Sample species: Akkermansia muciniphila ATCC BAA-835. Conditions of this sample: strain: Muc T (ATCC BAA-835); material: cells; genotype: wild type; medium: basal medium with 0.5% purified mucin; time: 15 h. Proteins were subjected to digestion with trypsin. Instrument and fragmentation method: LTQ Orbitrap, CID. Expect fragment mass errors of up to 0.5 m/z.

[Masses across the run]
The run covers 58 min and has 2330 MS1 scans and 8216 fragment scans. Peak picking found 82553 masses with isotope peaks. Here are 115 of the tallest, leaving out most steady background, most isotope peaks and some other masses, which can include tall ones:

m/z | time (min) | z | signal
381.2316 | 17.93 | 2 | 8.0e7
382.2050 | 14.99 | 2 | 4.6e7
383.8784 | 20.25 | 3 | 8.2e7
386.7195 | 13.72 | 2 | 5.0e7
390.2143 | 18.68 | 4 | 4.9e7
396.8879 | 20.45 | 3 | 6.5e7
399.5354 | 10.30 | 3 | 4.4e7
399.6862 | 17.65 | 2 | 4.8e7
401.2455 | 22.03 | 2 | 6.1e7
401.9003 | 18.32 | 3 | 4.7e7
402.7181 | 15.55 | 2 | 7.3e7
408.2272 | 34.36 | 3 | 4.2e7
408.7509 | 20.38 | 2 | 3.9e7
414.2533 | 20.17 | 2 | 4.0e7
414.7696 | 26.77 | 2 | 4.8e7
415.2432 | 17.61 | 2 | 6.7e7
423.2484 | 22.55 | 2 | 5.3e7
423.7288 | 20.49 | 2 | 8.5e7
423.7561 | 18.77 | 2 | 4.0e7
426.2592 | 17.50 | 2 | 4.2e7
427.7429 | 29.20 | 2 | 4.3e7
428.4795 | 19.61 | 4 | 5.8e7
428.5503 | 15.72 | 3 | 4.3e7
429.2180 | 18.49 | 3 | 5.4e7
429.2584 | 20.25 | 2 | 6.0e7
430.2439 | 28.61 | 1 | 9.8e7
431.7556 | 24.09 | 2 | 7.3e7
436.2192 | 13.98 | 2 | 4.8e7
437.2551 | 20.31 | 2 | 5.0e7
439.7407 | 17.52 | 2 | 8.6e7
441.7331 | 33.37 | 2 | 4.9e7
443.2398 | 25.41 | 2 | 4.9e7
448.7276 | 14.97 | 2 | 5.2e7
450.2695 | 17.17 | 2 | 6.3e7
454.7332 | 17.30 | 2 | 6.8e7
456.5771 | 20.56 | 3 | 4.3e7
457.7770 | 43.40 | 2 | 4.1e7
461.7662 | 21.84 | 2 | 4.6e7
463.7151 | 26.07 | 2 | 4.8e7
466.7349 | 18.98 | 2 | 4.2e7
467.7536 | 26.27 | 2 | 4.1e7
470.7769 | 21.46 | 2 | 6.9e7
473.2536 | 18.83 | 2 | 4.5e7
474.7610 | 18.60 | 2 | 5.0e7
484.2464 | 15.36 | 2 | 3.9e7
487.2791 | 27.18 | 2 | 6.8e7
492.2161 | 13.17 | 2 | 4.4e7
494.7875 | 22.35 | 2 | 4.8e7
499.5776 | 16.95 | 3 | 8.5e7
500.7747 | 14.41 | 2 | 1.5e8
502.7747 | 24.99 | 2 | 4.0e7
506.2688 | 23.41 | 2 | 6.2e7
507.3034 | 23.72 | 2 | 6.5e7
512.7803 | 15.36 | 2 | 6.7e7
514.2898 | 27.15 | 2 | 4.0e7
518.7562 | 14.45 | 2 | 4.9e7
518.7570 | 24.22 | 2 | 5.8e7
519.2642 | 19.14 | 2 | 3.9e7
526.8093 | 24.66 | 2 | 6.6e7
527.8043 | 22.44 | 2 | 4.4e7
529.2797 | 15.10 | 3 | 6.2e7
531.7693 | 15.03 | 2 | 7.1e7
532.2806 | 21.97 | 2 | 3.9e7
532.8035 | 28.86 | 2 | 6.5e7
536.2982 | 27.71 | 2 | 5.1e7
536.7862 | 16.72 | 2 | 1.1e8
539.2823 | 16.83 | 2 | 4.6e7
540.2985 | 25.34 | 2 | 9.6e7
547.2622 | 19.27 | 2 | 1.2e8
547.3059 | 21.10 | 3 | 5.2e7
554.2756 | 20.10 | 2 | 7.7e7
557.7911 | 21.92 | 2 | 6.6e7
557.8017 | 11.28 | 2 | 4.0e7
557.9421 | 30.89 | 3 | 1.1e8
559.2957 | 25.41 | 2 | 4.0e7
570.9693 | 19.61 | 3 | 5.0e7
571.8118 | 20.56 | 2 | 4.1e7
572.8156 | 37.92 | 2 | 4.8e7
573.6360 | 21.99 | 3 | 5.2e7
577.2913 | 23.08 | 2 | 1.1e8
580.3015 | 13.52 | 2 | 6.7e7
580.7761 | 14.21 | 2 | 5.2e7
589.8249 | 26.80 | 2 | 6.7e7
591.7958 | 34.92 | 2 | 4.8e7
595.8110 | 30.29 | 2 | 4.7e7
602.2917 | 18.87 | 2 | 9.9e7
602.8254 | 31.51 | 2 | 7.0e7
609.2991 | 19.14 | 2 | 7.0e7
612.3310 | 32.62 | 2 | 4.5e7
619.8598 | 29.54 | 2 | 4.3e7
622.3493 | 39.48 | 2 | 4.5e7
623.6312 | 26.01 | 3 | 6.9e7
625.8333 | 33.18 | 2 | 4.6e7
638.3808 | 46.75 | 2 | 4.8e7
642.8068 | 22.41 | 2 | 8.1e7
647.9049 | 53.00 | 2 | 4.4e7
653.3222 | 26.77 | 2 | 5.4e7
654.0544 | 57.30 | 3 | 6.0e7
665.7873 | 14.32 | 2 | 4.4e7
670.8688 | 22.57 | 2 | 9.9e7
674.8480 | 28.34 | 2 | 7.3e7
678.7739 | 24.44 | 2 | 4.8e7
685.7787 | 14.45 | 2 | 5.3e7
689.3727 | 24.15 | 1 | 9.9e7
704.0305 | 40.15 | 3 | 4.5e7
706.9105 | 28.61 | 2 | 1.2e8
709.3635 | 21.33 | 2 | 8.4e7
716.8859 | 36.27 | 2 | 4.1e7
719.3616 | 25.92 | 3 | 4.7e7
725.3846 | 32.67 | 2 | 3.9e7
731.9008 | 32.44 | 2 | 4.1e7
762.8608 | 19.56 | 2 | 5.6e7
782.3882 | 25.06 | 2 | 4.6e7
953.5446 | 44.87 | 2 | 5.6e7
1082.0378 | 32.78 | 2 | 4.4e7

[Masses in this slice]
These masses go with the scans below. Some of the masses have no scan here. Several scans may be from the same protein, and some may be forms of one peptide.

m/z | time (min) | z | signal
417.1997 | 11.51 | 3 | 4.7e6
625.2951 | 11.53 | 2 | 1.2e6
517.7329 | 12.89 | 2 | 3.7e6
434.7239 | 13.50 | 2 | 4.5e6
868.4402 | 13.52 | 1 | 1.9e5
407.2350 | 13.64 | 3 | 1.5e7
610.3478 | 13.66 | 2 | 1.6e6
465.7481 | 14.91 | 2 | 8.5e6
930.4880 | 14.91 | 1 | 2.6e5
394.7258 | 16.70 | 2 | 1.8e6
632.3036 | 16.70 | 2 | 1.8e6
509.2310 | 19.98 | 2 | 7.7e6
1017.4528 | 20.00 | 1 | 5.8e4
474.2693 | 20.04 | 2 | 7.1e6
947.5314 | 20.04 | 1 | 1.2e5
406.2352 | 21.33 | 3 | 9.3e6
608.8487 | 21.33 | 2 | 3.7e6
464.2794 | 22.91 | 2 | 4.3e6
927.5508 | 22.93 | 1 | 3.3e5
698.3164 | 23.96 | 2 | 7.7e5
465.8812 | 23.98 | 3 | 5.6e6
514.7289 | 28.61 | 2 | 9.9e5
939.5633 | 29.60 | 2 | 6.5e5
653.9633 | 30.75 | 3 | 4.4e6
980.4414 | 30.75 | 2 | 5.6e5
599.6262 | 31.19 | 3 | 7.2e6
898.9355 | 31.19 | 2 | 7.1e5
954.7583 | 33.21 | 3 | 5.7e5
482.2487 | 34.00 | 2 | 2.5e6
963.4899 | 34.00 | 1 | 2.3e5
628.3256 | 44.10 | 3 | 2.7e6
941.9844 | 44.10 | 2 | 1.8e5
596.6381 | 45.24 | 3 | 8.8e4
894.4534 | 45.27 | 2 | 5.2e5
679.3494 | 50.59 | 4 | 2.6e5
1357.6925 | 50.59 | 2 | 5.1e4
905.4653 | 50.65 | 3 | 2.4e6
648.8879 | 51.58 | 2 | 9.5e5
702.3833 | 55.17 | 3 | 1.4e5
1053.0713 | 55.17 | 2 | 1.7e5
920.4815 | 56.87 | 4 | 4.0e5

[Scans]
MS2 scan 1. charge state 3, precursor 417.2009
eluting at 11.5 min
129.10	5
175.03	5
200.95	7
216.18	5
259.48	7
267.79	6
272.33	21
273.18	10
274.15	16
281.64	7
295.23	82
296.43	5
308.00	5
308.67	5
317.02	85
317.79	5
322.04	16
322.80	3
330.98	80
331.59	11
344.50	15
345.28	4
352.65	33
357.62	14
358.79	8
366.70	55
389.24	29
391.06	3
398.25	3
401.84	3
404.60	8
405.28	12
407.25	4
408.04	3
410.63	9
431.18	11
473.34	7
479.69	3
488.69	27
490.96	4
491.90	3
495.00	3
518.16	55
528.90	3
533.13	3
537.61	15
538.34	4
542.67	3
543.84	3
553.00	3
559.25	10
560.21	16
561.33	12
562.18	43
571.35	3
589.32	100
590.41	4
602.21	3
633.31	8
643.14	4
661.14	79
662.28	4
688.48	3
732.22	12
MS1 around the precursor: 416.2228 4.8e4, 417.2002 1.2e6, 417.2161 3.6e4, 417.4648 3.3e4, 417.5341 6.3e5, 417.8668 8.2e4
Likeliest peptide: SKC(cam)DAVAEDVR
Match probability: 99%
Annotation:
175.03 → y1
216.18 → b2
274.15 → y2
281.64 → b5²⁺
295.23 → y5²⁺
322.04 → b6-H2O²⁺
330.98 → b6²⁺
344.50 → y6²⁺
357.62 → b7-H2O²⁺
366.70 → b7²⁺
389.24 → y3
431.18 → b8²⁺
488.69 → b9²⁺
518.16 → y4
538.34 → b10²⁺
562.18 → b5
589.32 → y5
590.41 → y5 iso1
661.14 → b6
662.28 → b6 iso1
732.22 → b7

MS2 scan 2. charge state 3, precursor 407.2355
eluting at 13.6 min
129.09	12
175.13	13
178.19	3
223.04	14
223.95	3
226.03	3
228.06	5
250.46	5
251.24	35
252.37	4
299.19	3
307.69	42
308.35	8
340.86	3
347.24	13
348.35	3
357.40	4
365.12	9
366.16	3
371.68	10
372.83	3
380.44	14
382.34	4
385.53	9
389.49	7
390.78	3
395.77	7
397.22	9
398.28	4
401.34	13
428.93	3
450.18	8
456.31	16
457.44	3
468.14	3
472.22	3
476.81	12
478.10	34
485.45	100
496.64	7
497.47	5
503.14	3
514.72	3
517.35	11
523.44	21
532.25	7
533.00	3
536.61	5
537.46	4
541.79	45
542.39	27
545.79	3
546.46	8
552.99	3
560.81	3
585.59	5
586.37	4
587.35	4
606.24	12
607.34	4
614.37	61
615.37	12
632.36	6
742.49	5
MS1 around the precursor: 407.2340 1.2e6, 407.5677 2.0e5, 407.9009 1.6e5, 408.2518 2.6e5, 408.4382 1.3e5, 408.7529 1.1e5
Likeliest peptide: HLNIKPQVDR
Match probability: 99%
Annotation:
175.13 → y1
223.04 → a2
251.24 → b2
307.69 → y5²⁺
347.24 → b3-H2O
365.12 → b3
366.16 → b3 iso1
371.68 → y6²⁺
401.34 → parent-H2O³⁺
478.10 → b4
485.45 → y8²⁺
517.35 → y4
523.44 → b9²⁺
541.79 → y9²⁺
606.24 → b5
607.34 → b5 iso1
614.37 → y5
615.37 → y5 iso1
742.49 → y6

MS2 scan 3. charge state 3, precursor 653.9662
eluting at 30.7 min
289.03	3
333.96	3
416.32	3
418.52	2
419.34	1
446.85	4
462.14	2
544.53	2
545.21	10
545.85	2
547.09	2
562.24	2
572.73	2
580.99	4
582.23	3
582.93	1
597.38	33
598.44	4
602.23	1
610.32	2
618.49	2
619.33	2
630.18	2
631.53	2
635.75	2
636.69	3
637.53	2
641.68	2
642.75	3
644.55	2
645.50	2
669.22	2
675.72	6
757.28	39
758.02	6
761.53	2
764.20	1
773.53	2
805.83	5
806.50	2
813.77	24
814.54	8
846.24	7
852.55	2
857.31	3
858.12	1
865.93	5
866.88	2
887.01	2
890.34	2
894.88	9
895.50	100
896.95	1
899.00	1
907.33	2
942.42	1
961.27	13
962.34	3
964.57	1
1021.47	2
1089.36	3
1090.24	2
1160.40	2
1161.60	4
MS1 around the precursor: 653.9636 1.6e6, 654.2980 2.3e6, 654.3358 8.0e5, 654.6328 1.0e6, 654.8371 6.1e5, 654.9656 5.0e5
Likeliest peptide: AVYIYNIC(cam)DHEQC(cam)FK
Match probability: 99%
Annotation:
333.96 → b3
597.38 → y13³⁺
675.72 → y10²⁺
757.28 → y11²⁺
813.77 → y12²⁺
895.50 → y13²⁺

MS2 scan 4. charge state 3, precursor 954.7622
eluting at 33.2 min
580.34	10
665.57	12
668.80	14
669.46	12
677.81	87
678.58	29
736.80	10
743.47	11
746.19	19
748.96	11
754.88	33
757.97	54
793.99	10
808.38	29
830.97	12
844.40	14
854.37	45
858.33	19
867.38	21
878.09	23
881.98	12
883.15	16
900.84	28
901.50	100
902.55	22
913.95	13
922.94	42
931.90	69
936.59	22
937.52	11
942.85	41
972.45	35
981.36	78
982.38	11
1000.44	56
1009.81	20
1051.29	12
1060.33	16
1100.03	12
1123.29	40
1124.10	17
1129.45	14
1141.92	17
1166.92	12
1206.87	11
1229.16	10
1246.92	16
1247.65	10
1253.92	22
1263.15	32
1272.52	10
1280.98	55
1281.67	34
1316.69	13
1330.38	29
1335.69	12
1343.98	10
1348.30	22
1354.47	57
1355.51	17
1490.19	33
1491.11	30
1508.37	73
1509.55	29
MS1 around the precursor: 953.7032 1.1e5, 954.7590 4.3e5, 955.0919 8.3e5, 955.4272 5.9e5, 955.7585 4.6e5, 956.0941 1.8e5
Likeliest peptide: ETAPMSMHQSFTC(cam)PQEVGTYEIYR
Match probability: 99%
Annotation:
580.34 → y4
677.81 → y11²⁺
754.88 → b13²⁺
757.97 → y12²⁺
808.38 → y13²⁺
844.40 → y6
854.37 → y21³⁺
858.33 → b15-H2O²⁺
867.38 → b15²⁺ or b8-H2O
878.09 → y22³⁺
881.98 → y14²⁺
901.50 → y7
902.55 → y7 iso1
922.94 → b16-H2O²⁺
931.90 → b16²⁺
972.45 → b17-H2O²⁺
981.36 → b17²⁺
1000.44 → y8
1009.81 → b18²⁺
1060.33 → b19²⁺
1123.29 → y18²⁺
1129.45 → y9
1141.92 → b20²⁺
1166.92 → y19²⁺
1206.87 → b21²⁺
1263.15 → b22²⁺
1280.98 → y21²⁺
1316.69 → y22²⁺
1335.69 → b23-H2O²⁺
1348.30 → b12
1354.47 → y11
1355.51 → y11 iso1
1508.37 → b13
1509.55 → b13 iso1

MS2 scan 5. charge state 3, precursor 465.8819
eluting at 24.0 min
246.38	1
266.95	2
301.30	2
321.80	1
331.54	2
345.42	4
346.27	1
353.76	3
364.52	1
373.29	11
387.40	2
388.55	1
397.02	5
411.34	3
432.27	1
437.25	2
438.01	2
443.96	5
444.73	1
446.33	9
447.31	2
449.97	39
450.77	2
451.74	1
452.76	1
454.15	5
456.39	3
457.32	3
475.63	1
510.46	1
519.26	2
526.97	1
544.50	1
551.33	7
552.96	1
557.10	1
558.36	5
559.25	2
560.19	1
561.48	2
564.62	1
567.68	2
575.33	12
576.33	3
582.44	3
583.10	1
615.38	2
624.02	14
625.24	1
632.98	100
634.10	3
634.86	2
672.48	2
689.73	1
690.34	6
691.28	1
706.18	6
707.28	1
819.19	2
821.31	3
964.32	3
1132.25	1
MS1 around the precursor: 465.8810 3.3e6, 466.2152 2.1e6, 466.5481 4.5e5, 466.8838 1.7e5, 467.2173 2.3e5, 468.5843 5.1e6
Likeliest peptide: MYHEEMESLVK
Match probability: 99%
Annotation:
353.76 → y6²⁺
411.34 → b6²⁺
446.33 → y4
447.31 → y4 iso1
551.33 → y9²⁺
558.36 → y5-NH3
559.25 → y5-NH3 iso1
575.33 → y5
576.33 → y5 iso1
624.02 → y10-H2O²⁺
632.98 → y10²⁺
690.34 → b5
691.28 → b5 iso1
821.31 → b6
964.32 → y8

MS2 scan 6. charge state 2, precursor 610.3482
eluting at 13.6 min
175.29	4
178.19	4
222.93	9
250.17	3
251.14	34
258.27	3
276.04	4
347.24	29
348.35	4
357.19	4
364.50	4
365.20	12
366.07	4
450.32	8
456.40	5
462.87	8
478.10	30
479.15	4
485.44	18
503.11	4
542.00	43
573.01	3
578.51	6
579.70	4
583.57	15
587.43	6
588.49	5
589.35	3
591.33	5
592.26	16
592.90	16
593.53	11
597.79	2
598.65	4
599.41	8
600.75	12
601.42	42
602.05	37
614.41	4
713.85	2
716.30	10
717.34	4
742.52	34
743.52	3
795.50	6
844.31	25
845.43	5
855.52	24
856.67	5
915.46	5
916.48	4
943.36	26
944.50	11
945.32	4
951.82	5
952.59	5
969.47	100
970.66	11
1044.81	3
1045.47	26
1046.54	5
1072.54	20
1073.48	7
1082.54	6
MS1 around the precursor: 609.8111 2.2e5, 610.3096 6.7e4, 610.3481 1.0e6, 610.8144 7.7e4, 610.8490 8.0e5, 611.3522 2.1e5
Same neutral mass as scan 2, in a different charge state and at about the same time. The peaks in common include that scan's b2, b3, b4, y1, y5, y6, y8²⁺ and y9²⁺.
Likeliest peptide: HLNIKPQVDR
Match probability: 99%
Annotation:
175.29 → y1
222.93 → a2
251.14 → b2
347.24 → b3-H2O
365.20 → b3
366.07 → b3 iso1
450.32 → a4
478.10 → b4
479.15 → b4 iso1
485.44 → y8²⁺
542.00 → y9²⁺
601.42 → parent-H2O²⁺
614.41 → y5
742.52 → y6
743.52 → y6 iso1
855.52 → y7
856.67 → y7 iso1
952.59 → y8-NH3
969.47 → y8
970.66 → y8 iso1
1045.47 → b9
1046.54 → b9 iso1
1082.54 → y9

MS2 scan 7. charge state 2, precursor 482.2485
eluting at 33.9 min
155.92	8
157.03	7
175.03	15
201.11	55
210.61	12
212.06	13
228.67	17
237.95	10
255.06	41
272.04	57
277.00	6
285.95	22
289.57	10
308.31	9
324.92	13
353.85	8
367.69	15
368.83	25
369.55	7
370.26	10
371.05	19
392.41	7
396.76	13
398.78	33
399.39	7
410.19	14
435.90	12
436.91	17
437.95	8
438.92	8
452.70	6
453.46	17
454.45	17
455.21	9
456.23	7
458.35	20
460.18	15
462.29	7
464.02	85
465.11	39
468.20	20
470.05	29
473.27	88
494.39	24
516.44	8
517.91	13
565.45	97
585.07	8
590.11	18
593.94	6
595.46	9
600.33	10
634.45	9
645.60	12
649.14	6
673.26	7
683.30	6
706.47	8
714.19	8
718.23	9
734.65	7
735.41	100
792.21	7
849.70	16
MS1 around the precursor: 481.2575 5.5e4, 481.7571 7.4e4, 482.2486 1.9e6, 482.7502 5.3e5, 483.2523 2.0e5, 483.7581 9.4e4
Likeliest peptide: DIGLADFGR
Match probability: 98%
Annotation:
175.03 → y1
201.11 → a2
285.95 → b3
470.05 → b5
473.27 → parent-H2O²⁺
565.45 → y5
585.07 → b6
714.19 → b7-H2O
718.23 → y7-NH3
735.41 → y7

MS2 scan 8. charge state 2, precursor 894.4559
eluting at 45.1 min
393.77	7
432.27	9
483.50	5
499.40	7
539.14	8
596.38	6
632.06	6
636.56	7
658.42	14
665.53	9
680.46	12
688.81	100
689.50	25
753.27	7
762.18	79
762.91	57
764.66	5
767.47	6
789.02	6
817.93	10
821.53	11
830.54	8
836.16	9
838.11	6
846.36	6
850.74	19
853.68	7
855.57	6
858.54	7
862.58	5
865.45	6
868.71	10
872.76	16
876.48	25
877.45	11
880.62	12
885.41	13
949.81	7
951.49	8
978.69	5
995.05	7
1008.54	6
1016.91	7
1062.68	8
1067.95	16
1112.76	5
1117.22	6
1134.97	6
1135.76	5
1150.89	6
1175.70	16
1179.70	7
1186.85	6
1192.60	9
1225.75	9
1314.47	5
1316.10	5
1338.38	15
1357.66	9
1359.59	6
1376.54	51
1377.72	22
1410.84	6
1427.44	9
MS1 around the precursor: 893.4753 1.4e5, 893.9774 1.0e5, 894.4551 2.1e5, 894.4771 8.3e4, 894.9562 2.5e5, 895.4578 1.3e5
Likeliest peptide: YTFPSGNSLYLLAEGR
Match probability: 99%
Annotation:
432.27 → y4
596.38 → b5
658.42 → y6
688.81 → y13²⁺
762.18 → y14²⁺
767.47 → b7
821.53 → y7
885.41 → parent-H2O²⁺
1175.70 → y11-NH3
1192.60 → y11
1225.75 → b11-H2O
1359.59 → y13-NH3
1376.54 → y13
1377.72 → y13 iso1

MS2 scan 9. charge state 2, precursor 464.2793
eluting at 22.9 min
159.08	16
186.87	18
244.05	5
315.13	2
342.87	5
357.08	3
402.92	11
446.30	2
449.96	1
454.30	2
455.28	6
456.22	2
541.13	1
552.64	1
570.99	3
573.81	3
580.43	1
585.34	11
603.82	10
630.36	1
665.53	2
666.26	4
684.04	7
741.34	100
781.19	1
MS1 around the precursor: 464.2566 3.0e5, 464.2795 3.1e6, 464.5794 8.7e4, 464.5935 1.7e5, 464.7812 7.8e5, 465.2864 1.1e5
Likeliest peptide: SVGVEVLPK
Match probability: 99%
Annotation:
159.08 → a2
186.87 → b2
315.13 → a4
357.08 → y3
455.28 → parent-H2O²⁺
570.99 → b6
585.34 → y5
741.34 → y7

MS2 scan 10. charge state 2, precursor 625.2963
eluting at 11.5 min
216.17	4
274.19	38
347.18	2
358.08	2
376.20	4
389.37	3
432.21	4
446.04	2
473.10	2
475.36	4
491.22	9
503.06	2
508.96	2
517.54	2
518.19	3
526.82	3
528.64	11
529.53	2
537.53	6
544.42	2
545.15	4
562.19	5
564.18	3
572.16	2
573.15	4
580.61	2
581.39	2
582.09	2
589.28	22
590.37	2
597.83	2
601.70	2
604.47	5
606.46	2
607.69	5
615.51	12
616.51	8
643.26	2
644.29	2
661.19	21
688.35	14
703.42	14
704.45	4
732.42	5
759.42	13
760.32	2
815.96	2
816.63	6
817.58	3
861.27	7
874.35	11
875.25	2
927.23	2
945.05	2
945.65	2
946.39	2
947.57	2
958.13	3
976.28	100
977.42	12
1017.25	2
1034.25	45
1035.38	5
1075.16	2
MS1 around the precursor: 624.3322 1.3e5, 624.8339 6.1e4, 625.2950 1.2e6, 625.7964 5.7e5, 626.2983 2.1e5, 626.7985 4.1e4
The same neutral mass as scan 1, at another charge and at about the same time. Recurring here: scan 1's b2, b5, b6, b7, y2, y4 and y5.
Likeliest peptide: SKC(cam)DAVAEDVR
Match probability: 99%
Annotation:
216.17 → b2
274.19 → y2
376.20 → b3
473.10 → b4-H2O
491.22 → b4
518.19 → y4
545.15 → b5-NH3
562.19 → b5
589.28 → y5
590.37 → y5 iso1
643.26 → b6-H2O
661.19 → b6
688.35 → y6
732.42 → b7
759.42 → y7
760.32 → y7 iso1
861.27 → b8
874.35 → y8
875.25 → y8 iso1
976.28 → b9
977.42 → b9 iso1
1034.25 → y9
1035.38 → y9 iso1

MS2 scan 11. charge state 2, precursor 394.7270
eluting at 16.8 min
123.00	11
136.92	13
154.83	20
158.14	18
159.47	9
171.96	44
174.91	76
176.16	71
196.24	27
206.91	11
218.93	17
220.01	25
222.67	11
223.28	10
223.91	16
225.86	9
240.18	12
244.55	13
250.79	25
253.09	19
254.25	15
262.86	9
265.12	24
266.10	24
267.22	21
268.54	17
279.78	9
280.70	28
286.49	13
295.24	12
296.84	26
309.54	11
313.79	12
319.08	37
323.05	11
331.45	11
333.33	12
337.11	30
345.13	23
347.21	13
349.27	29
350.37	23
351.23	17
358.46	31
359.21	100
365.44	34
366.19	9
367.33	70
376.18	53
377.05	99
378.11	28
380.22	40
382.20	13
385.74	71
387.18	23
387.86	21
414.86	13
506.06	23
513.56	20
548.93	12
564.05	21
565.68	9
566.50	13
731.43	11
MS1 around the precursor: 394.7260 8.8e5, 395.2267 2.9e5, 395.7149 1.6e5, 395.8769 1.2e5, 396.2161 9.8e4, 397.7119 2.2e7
Likeliest peptide: no reliable match

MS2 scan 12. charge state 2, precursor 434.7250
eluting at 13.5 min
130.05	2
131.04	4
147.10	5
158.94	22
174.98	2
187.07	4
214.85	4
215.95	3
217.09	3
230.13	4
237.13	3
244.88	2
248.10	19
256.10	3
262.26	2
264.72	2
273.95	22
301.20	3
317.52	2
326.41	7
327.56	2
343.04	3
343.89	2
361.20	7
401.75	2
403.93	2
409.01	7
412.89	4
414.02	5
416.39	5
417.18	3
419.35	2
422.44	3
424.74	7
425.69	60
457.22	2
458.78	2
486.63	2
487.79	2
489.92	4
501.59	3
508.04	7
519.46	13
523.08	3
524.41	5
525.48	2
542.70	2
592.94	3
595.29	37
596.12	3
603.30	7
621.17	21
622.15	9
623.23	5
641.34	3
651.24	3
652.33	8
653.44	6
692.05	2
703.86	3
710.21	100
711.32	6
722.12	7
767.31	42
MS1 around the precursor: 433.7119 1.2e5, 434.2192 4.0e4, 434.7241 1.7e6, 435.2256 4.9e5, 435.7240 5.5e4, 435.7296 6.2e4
Likeliest peptide: TGDYAITK
Match probability: 99%
Annotation:
131.04 → a2
147.10 → y1
158.94 → b2
230.13 → y2-H2O
248.10 → y2
256.10 → b3-H2O
273.95 → b3
361.20 → y3
425.69 → parent-H2O²⁺
508.04 → b5
595.29 → y5
596.12 → y5 iso1
603.30 → b6-H2O
621.17 → b6
622.15 → b6 iso1
710.21 → y6
711.32 → y6 iso1
722.12 → b7
767.31 → y7

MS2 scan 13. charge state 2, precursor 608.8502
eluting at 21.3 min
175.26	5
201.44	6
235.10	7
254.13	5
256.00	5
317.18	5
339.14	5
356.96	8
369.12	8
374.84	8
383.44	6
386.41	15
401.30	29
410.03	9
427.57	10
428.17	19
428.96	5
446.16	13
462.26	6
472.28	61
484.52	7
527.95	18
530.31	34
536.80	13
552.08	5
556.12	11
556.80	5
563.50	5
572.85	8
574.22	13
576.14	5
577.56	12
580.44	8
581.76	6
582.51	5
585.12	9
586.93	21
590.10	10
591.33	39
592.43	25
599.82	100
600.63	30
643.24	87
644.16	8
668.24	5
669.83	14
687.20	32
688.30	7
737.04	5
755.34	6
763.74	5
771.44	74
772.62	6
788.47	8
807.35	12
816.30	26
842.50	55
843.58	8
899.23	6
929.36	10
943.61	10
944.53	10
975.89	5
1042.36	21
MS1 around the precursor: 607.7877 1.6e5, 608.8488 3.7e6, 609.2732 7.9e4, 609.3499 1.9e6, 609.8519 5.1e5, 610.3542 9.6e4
Likeliest peptide: SGETAKIEIIR
Match probability: 99%
Annotation:
256.00 → b3-H2O
356.96 → b4-H2O
386.41 → y6²⁺
401.30 → y3
428.17 → b5-H2O
446.16 → b5
472.28 → y8²⁺
527.95 → y9-H2O²⁺
530.31 → y4
536.80 → y9²⁺
556.12 → b6-H2O
574.22 → b6
599.82 → parent-H2O²⁺
643.24 → y5
644.16 → y5 iso1
687.20 → b7
688.30 → b7 iso1
771.44 → y6
772.62 → y6 iso1
816.30 → b8
842.50 → y7
843.58 → y7 iso1
929.36 → b9
943.61 → y8

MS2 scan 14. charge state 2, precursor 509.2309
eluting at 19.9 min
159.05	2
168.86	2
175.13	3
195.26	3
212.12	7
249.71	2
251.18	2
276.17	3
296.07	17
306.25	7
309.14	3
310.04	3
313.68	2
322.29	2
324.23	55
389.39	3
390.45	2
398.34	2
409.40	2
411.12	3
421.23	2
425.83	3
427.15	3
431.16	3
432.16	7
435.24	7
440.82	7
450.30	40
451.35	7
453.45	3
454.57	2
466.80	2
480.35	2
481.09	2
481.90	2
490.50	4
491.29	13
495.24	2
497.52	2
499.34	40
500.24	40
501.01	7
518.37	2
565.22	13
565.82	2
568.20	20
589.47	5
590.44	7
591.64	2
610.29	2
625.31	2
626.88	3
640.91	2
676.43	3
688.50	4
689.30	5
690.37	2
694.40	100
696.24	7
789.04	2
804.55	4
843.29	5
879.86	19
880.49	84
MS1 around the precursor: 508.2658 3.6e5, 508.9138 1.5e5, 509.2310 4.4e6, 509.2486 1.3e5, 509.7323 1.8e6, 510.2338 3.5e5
Likeliest peptide: HWEDGAFR
Match probability: 99%
Annotation:
175.13 → y1
296.07 → a2
306.25 → b2-H2O
322.29 → y2
324.23 → b2
435.24 → b3-H2O
450.30 → y4
451.35 → y4 iso1
565.22 → y5
568.20 → b4
625.31 → b5
676.43 → y6-H2O
694.40 → y6
696.24 → b6
843.29 → b7
880.49 → y7

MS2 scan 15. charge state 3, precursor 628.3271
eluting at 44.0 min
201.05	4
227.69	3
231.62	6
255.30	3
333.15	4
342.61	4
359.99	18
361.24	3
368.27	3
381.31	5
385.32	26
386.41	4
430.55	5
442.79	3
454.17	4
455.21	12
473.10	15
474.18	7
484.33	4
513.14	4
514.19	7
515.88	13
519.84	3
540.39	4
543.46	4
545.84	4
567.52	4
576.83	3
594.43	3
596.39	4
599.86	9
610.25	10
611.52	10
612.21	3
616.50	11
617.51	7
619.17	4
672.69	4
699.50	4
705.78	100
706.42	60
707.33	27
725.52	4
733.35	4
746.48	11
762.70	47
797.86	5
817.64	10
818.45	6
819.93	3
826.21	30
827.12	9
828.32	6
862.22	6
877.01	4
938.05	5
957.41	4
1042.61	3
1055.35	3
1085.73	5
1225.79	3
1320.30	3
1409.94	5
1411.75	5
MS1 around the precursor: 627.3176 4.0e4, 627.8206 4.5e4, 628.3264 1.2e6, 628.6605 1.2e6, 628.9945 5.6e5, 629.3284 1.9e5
Likeliest peptide: C(cam)AQLPDIFQNIHLASR
Match probability: 99%
Annotation:
333.15 → y3
359.99 → b3
455.21 → b4-H2O
473.10 → b4 or b8²⁺
543.46 → y9²⁺
599.86 → y10²⁺
705.78 → y12²⁺
762.70 → y13²⁺
817.64 → y14-H2O²⁺
826.21 → y14²⁺
1055.35 → b9-H2O

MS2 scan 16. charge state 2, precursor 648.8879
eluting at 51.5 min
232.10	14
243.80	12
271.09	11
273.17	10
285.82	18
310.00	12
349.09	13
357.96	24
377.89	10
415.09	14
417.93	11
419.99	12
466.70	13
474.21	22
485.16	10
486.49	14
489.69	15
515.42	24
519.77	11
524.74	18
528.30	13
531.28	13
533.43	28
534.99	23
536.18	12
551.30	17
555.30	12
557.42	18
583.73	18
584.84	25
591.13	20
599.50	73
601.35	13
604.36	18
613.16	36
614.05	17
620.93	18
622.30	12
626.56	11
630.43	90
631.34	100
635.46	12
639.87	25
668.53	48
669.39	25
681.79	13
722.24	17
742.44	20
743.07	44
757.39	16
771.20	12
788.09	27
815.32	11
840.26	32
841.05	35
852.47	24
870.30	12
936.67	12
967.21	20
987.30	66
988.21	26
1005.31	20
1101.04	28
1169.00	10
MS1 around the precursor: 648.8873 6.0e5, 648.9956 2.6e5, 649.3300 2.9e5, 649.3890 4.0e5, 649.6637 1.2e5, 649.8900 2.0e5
Likeliest peptide: VPIFGDLPLIGR
Match probability: 99%
Annotation:
232.10 → y2
555.30 → y5
599.50 → y11²⁺
639.87 → parent-H2O²⁺
668.53 → y6
669.39 → y6 iso1
742.44 → b7
840.26 → y8
987.30 → y9
988.21 → y9 iso1

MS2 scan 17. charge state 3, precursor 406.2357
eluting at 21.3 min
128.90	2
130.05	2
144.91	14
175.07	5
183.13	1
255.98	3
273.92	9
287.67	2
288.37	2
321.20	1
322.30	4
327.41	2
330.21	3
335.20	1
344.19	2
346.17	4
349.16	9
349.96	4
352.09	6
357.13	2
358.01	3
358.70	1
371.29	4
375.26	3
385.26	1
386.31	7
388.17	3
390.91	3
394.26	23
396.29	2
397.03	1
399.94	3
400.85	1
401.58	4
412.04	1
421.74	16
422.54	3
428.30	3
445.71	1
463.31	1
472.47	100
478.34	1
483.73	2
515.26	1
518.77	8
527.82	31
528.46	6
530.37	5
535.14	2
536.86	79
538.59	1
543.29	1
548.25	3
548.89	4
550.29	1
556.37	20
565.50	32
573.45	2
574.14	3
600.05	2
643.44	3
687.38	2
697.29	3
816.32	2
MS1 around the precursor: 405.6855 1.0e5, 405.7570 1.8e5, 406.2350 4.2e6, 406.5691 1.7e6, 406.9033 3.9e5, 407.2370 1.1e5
The same neutral mass as scan 13, at another charge and at about the same time. The peaks in common include that scan's b6, b7, y4, y5, y6²⁺, y8²⁺ and y9²⁺.
Likeliest peptide: SGETAKIEIIR
Match probability: 99%
Annotation:
144.91 → b2 or y2²⁺
175.07 → y1
255.98 → b3-H2O
273.92 → b3
287.67 → b6²⁺
322.30 → y5²⁺
375.26 → b4
386.31 → y6²⁺
421.74 → y7²⁺
472.47 → y8²⁺
527.82 → y9-H2O²⁺
530.37 → y4
536.86 → y9²⁺
556.37 → y10-H2O²⁺ or b6-H2O
565.50 → y10²⁺
574.14 → b6
643.44 → y5
687.38 → b7

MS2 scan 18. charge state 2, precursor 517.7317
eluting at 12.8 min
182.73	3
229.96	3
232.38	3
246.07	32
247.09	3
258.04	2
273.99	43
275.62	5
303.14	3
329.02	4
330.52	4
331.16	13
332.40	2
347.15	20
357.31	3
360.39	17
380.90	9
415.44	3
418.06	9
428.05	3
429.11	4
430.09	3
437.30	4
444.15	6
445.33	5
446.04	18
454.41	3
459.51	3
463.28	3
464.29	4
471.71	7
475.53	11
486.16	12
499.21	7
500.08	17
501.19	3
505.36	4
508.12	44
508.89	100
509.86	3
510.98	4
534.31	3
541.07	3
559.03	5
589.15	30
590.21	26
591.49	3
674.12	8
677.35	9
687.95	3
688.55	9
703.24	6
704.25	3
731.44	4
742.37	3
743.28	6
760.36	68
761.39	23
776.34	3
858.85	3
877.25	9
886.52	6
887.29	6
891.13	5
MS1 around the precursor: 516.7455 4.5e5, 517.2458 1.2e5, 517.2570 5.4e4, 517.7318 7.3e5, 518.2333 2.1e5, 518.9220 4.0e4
Compared with scan 10, the neutral mass is about 215.13 Da lighter. Recurring here: scan 10's y2, y5 and y6. Moved by the same mass: scan 10's b5 to 347.15 (b3 here), b6 to 446.04 (b4 here).
Likeliest peptide: C(cam)DAVAEDVR
Match probability: 95%
Annotation:
258.04 → b2-H2O
273.99 → y2
329.02 → b3-H2O
347.15 → b3
418.06 → a4
428.05 → b4-H2O
446.04 → b4
499.21 → b5-H2O
508.89 → parent-H2O²⁺
589.15 → y5
688.55 → y6
742.37 → y7-NH3
743.28 → b7-H2O

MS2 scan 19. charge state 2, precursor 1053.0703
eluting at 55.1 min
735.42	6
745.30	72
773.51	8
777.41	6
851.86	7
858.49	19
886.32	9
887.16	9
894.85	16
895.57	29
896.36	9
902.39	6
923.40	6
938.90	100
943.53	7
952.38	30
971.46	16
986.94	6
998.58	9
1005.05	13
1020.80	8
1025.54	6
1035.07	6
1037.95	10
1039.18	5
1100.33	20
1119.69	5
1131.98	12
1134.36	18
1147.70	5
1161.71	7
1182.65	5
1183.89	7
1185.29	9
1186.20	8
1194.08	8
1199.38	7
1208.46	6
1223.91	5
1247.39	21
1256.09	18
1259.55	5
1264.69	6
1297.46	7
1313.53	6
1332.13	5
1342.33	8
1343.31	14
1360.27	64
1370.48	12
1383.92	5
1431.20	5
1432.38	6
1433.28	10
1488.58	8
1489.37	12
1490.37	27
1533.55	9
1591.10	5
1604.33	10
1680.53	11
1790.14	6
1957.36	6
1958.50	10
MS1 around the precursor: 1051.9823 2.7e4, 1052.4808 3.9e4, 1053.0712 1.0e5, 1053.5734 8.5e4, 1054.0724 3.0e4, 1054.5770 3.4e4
Likeliest peptide: IDPVM(ox)YNGVEIIPLQFLK
Match probability: 99%
Annotation:
745.30 → y6
858.49 → y7
938.90 → y16²⁺
971.46 → y8
1005.05 → b9
1100.33 → y9
1134.36 → b10
1199.38 → y10
1247.39 → b11
1342.33 → b12-H2O
1343.31 → b12-NH3
1360.27 → b12
1370.48 → y12
1533.55 → y13
1680.53 → y14 or b15-H2O

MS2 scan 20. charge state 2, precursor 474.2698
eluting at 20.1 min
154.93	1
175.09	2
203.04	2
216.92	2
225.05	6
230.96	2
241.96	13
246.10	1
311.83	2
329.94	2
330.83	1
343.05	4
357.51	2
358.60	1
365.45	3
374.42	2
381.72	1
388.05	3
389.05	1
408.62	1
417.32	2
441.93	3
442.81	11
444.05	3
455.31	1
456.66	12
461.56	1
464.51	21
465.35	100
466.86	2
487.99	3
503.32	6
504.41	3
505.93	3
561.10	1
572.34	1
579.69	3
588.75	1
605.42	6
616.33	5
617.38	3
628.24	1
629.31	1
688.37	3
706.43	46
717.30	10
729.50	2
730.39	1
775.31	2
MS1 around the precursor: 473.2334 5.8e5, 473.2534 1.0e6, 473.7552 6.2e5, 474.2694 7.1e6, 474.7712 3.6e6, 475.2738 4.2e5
Likeliest peptide: LQTYPGIR
Match probability: 95%
Annotation:
225.05 → b2-NH3
241.96 → b2
343.05 → b3
465.35 → parent-H2O²⁺
487.99 → b4-H2O
505.93 → b4
688.37 → y6-H2O
706.43 → y6

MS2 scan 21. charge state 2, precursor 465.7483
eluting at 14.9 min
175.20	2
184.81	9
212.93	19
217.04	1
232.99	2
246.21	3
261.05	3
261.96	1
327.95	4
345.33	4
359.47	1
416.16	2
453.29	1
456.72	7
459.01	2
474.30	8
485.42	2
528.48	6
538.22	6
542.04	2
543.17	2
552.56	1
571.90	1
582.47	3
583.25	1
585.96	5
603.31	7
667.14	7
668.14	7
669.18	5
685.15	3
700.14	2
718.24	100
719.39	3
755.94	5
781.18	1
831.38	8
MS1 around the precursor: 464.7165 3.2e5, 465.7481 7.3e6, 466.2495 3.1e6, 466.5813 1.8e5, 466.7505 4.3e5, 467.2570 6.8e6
Likeliest peptide: VLDEEVAR
Match probability: 99%
Annotation:
175.20 → y1
184.81 → a2
212.93 → b2
246.21 → y2
345.33 → y3
416.16 → y7²⁺
456.72 → parent-H2O²⁺
474.30 → y4
603.31 → y5
667.14 → b6-H2O
685.15 → b6
718.24 → y6
719.39 → y6 iso1
831.38 → y7

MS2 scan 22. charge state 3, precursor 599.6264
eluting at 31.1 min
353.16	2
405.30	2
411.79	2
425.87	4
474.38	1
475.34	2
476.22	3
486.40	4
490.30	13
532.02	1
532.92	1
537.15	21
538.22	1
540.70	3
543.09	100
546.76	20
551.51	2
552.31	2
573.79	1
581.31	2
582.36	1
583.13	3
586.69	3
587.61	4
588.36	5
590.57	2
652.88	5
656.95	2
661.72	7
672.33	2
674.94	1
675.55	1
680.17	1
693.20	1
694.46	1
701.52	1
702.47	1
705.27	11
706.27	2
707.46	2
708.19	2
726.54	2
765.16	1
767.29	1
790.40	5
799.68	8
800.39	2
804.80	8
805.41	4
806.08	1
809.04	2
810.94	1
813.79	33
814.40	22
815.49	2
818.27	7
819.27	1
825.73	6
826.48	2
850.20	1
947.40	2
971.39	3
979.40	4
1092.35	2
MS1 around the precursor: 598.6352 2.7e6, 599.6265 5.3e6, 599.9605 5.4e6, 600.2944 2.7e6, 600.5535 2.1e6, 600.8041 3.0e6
Likeliest peptide: GLPWHC(cam)VELTEEQAK
Match probability: 99%
Annotation:
425.87 → b7²⁺
475.34 → y4
490.30 → b8²⁺
543.09 → y13³⁺
546.76 → b9²⁺
661.72 → b11²⁺
705.27 → y6
706.27 → y6 iso1
726.54 → b12²⁺
790.40 → b13²⁺
813.79 → y13²⁺
818.27 → y7
819.27 → y7 iso1
825.73 → b14²⁺
947.40 → y8
979.40 → b8
1092.35 → b9

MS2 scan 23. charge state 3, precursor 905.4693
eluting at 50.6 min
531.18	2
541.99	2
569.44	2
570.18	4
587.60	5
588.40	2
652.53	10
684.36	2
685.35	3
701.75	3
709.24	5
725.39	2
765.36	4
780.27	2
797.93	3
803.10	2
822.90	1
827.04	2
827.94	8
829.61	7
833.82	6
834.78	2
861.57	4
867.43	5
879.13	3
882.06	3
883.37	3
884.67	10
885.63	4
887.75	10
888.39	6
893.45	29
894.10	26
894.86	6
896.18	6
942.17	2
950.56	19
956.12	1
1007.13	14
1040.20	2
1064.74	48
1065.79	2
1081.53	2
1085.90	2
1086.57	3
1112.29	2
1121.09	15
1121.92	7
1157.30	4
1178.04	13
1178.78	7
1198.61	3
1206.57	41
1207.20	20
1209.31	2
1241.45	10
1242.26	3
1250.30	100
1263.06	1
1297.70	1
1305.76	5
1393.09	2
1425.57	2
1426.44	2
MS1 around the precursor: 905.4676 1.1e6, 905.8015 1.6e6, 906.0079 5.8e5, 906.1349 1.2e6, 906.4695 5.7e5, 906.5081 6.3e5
Likeliest peptide: NTSGNLDLIEQLIENTRGESQQVR
Match probability: 90%
Annotation:
570.18 → b6-NH3
652.53 → y11²⁺
684.36 → b7-H2O
685.35 → b7-NH3
765.36 → y13²⁺
829.61 → y14²⁺
894.10 → y15²⁺
950.56 → y16²⁺
1007.13 → y17²⁺
1064.74 → y18²⁺
1121.09 → y19²⁺
1157.30 → b21²⁺
1178.04 → y20²⁺
1206.57 → y21²⁺
1241.45 → y22-H2O²⁺ or y22-NH3²⁺
1250.30 → y22²⁺

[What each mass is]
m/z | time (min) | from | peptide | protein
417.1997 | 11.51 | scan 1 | SKC(cam)DAVAEDVR | Saccharopine dehydrogenase (B2ULU8)
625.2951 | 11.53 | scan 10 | SKC(cam)DAVAEDVR | Saccharopine dehydrogenase (B2ULU8)
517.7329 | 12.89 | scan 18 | C(cam)DAVAEDVR | Saccharopine dehydrogenase (B2ULU8)
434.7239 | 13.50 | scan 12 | TGDYAITK | Type II and III secretion system protein (B2UR39)
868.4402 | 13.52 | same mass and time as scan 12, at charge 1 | TGDYAITK | Type II and III secretion system protein (B2UR39)
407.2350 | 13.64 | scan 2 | HLNIKPQVDR | ahcY
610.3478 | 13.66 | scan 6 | HLNIKPQVDR | ahcY
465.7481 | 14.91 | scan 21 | VLDEEVAR | ahcY
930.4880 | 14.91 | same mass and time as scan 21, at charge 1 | VLDEEVAR | ahcY
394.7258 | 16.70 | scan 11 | unknown | -
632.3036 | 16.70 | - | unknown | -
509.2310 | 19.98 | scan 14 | HWEDGAFR | Saccharopine dehydrogenase (B2ULU8)
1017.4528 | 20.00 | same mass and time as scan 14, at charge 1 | HWEDGAFR | Saccharopine dehydrogenase (B2ULU8)
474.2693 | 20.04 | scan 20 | LQTYPGIR | ahcY
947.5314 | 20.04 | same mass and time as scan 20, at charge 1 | LQTYPGIR | ahcY
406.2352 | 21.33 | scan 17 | SGETAKIEIIR | Type II and III secretion system protein (B2UR39)
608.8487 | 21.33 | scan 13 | SGETAKIEIIR | Type II and III secretion system protein (B2UR39)
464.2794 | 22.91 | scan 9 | SVGVEVLPK | ahcY
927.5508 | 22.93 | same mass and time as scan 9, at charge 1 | SVGVEVLPK | ahcY
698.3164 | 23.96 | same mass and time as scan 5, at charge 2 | MYHEEMESLVK | Saccharopine dehydrogenase (B2ULU8)
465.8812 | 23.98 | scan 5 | MYHEEMESLVK | Saccharopine dehydrogenase (B2ULU8)
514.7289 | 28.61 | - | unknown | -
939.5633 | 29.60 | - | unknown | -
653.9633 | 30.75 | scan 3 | AVYIYNIC(cam)DHEQC(cam)FK | Saccharopine dehydrogenase (B2ULU8)
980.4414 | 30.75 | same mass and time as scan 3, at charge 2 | AVYIYNIC(cam)DHEQC(cam)FK | Saccharopine dehydrogenase (B2ULU8)
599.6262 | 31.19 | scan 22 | GLPWHC(cam)VELTEEQAK | Saccharopine dehydrogenase (B2ULU8)
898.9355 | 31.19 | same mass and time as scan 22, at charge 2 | GLPWHC(cam)VELTEEQAK | Saccharopine dehydrogenase (B2ULU8)
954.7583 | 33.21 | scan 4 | ETAPMSMHQSFTC(cam)PQEVGTYEIYR | Saccharopine dehydrogenase (B2ULU8)
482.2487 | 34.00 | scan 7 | DIGLADFGR | ahcY
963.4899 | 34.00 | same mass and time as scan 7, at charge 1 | DIGLADFGR | ahcY
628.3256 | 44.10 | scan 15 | C(cam)AQLPDIFQNIHLASR | Saccharopine dehydrogenase (B2ULU8)
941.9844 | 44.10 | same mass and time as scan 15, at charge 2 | C(cam)AQLPDIFQNIHLASR | Saccharopine dehydrogenase (B2ULU8)
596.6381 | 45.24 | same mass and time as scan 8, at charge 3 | YTFPSGNSLYLLAEGR | ahcY
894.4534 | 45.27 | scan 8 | YTFPSGNSLYLLAEGR | ahcY
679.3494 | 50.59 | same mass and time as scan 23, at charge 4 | NTSGNLDLIEQLIENTRGESQQVR | Type II and III secretion system protein (B2UR39)
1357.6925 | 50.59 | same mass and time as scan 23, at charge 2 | NTSGNLDLIEQLIENTRGESQQVR | Type II and III secretion system protein (B2UR39)
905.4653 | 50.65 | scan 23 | NTSGNLDLIEQLIENTRGESQQVR | Type II and III secretion system protein (B2UR39)
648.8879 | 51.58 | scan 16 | VPIFGDLPLIGR | Type II and III secretion system protein (B2UR39)
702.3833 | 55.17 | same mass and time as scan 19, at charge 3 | IDPVM(ox)YNGVEIIPLQFLK | Saccharopine dehydrogenase (B2ULU8)
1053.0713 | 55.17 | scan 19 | IDPVM(ox)YNGVEIIPLQFLK | Saccharopine dehydrogenase (B2ULU8)
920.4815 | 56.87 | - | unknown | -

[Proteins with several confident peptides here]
- Scans 1, 3, 4, 5, 10, 14, 15, 18, 19 and 22: 9 peptides of Saccharopine dehydrogenase (Amuc_0148, B2ULU8). These scans cover residues 20-35, 38-48, 198-240, 273-290, 323-337 and 388-402 of its 409 residues.
- Scans 2, 6, 7, 8, 9, 20 and 21: 6 peptides of Adenosylhomocysteinase (ahcY, B2UR10). These scans cover residues 12-20, 349-382 and 419-435 of its 471 residues.
- Scans 12, 13, 16, 17 and 23: 4 peptides of Type II and III secretion system protein (Amuc_1098, B2UR39). These scans cover residues 498-521, 600-607, 668-678 and 841-852 of its 907 residues.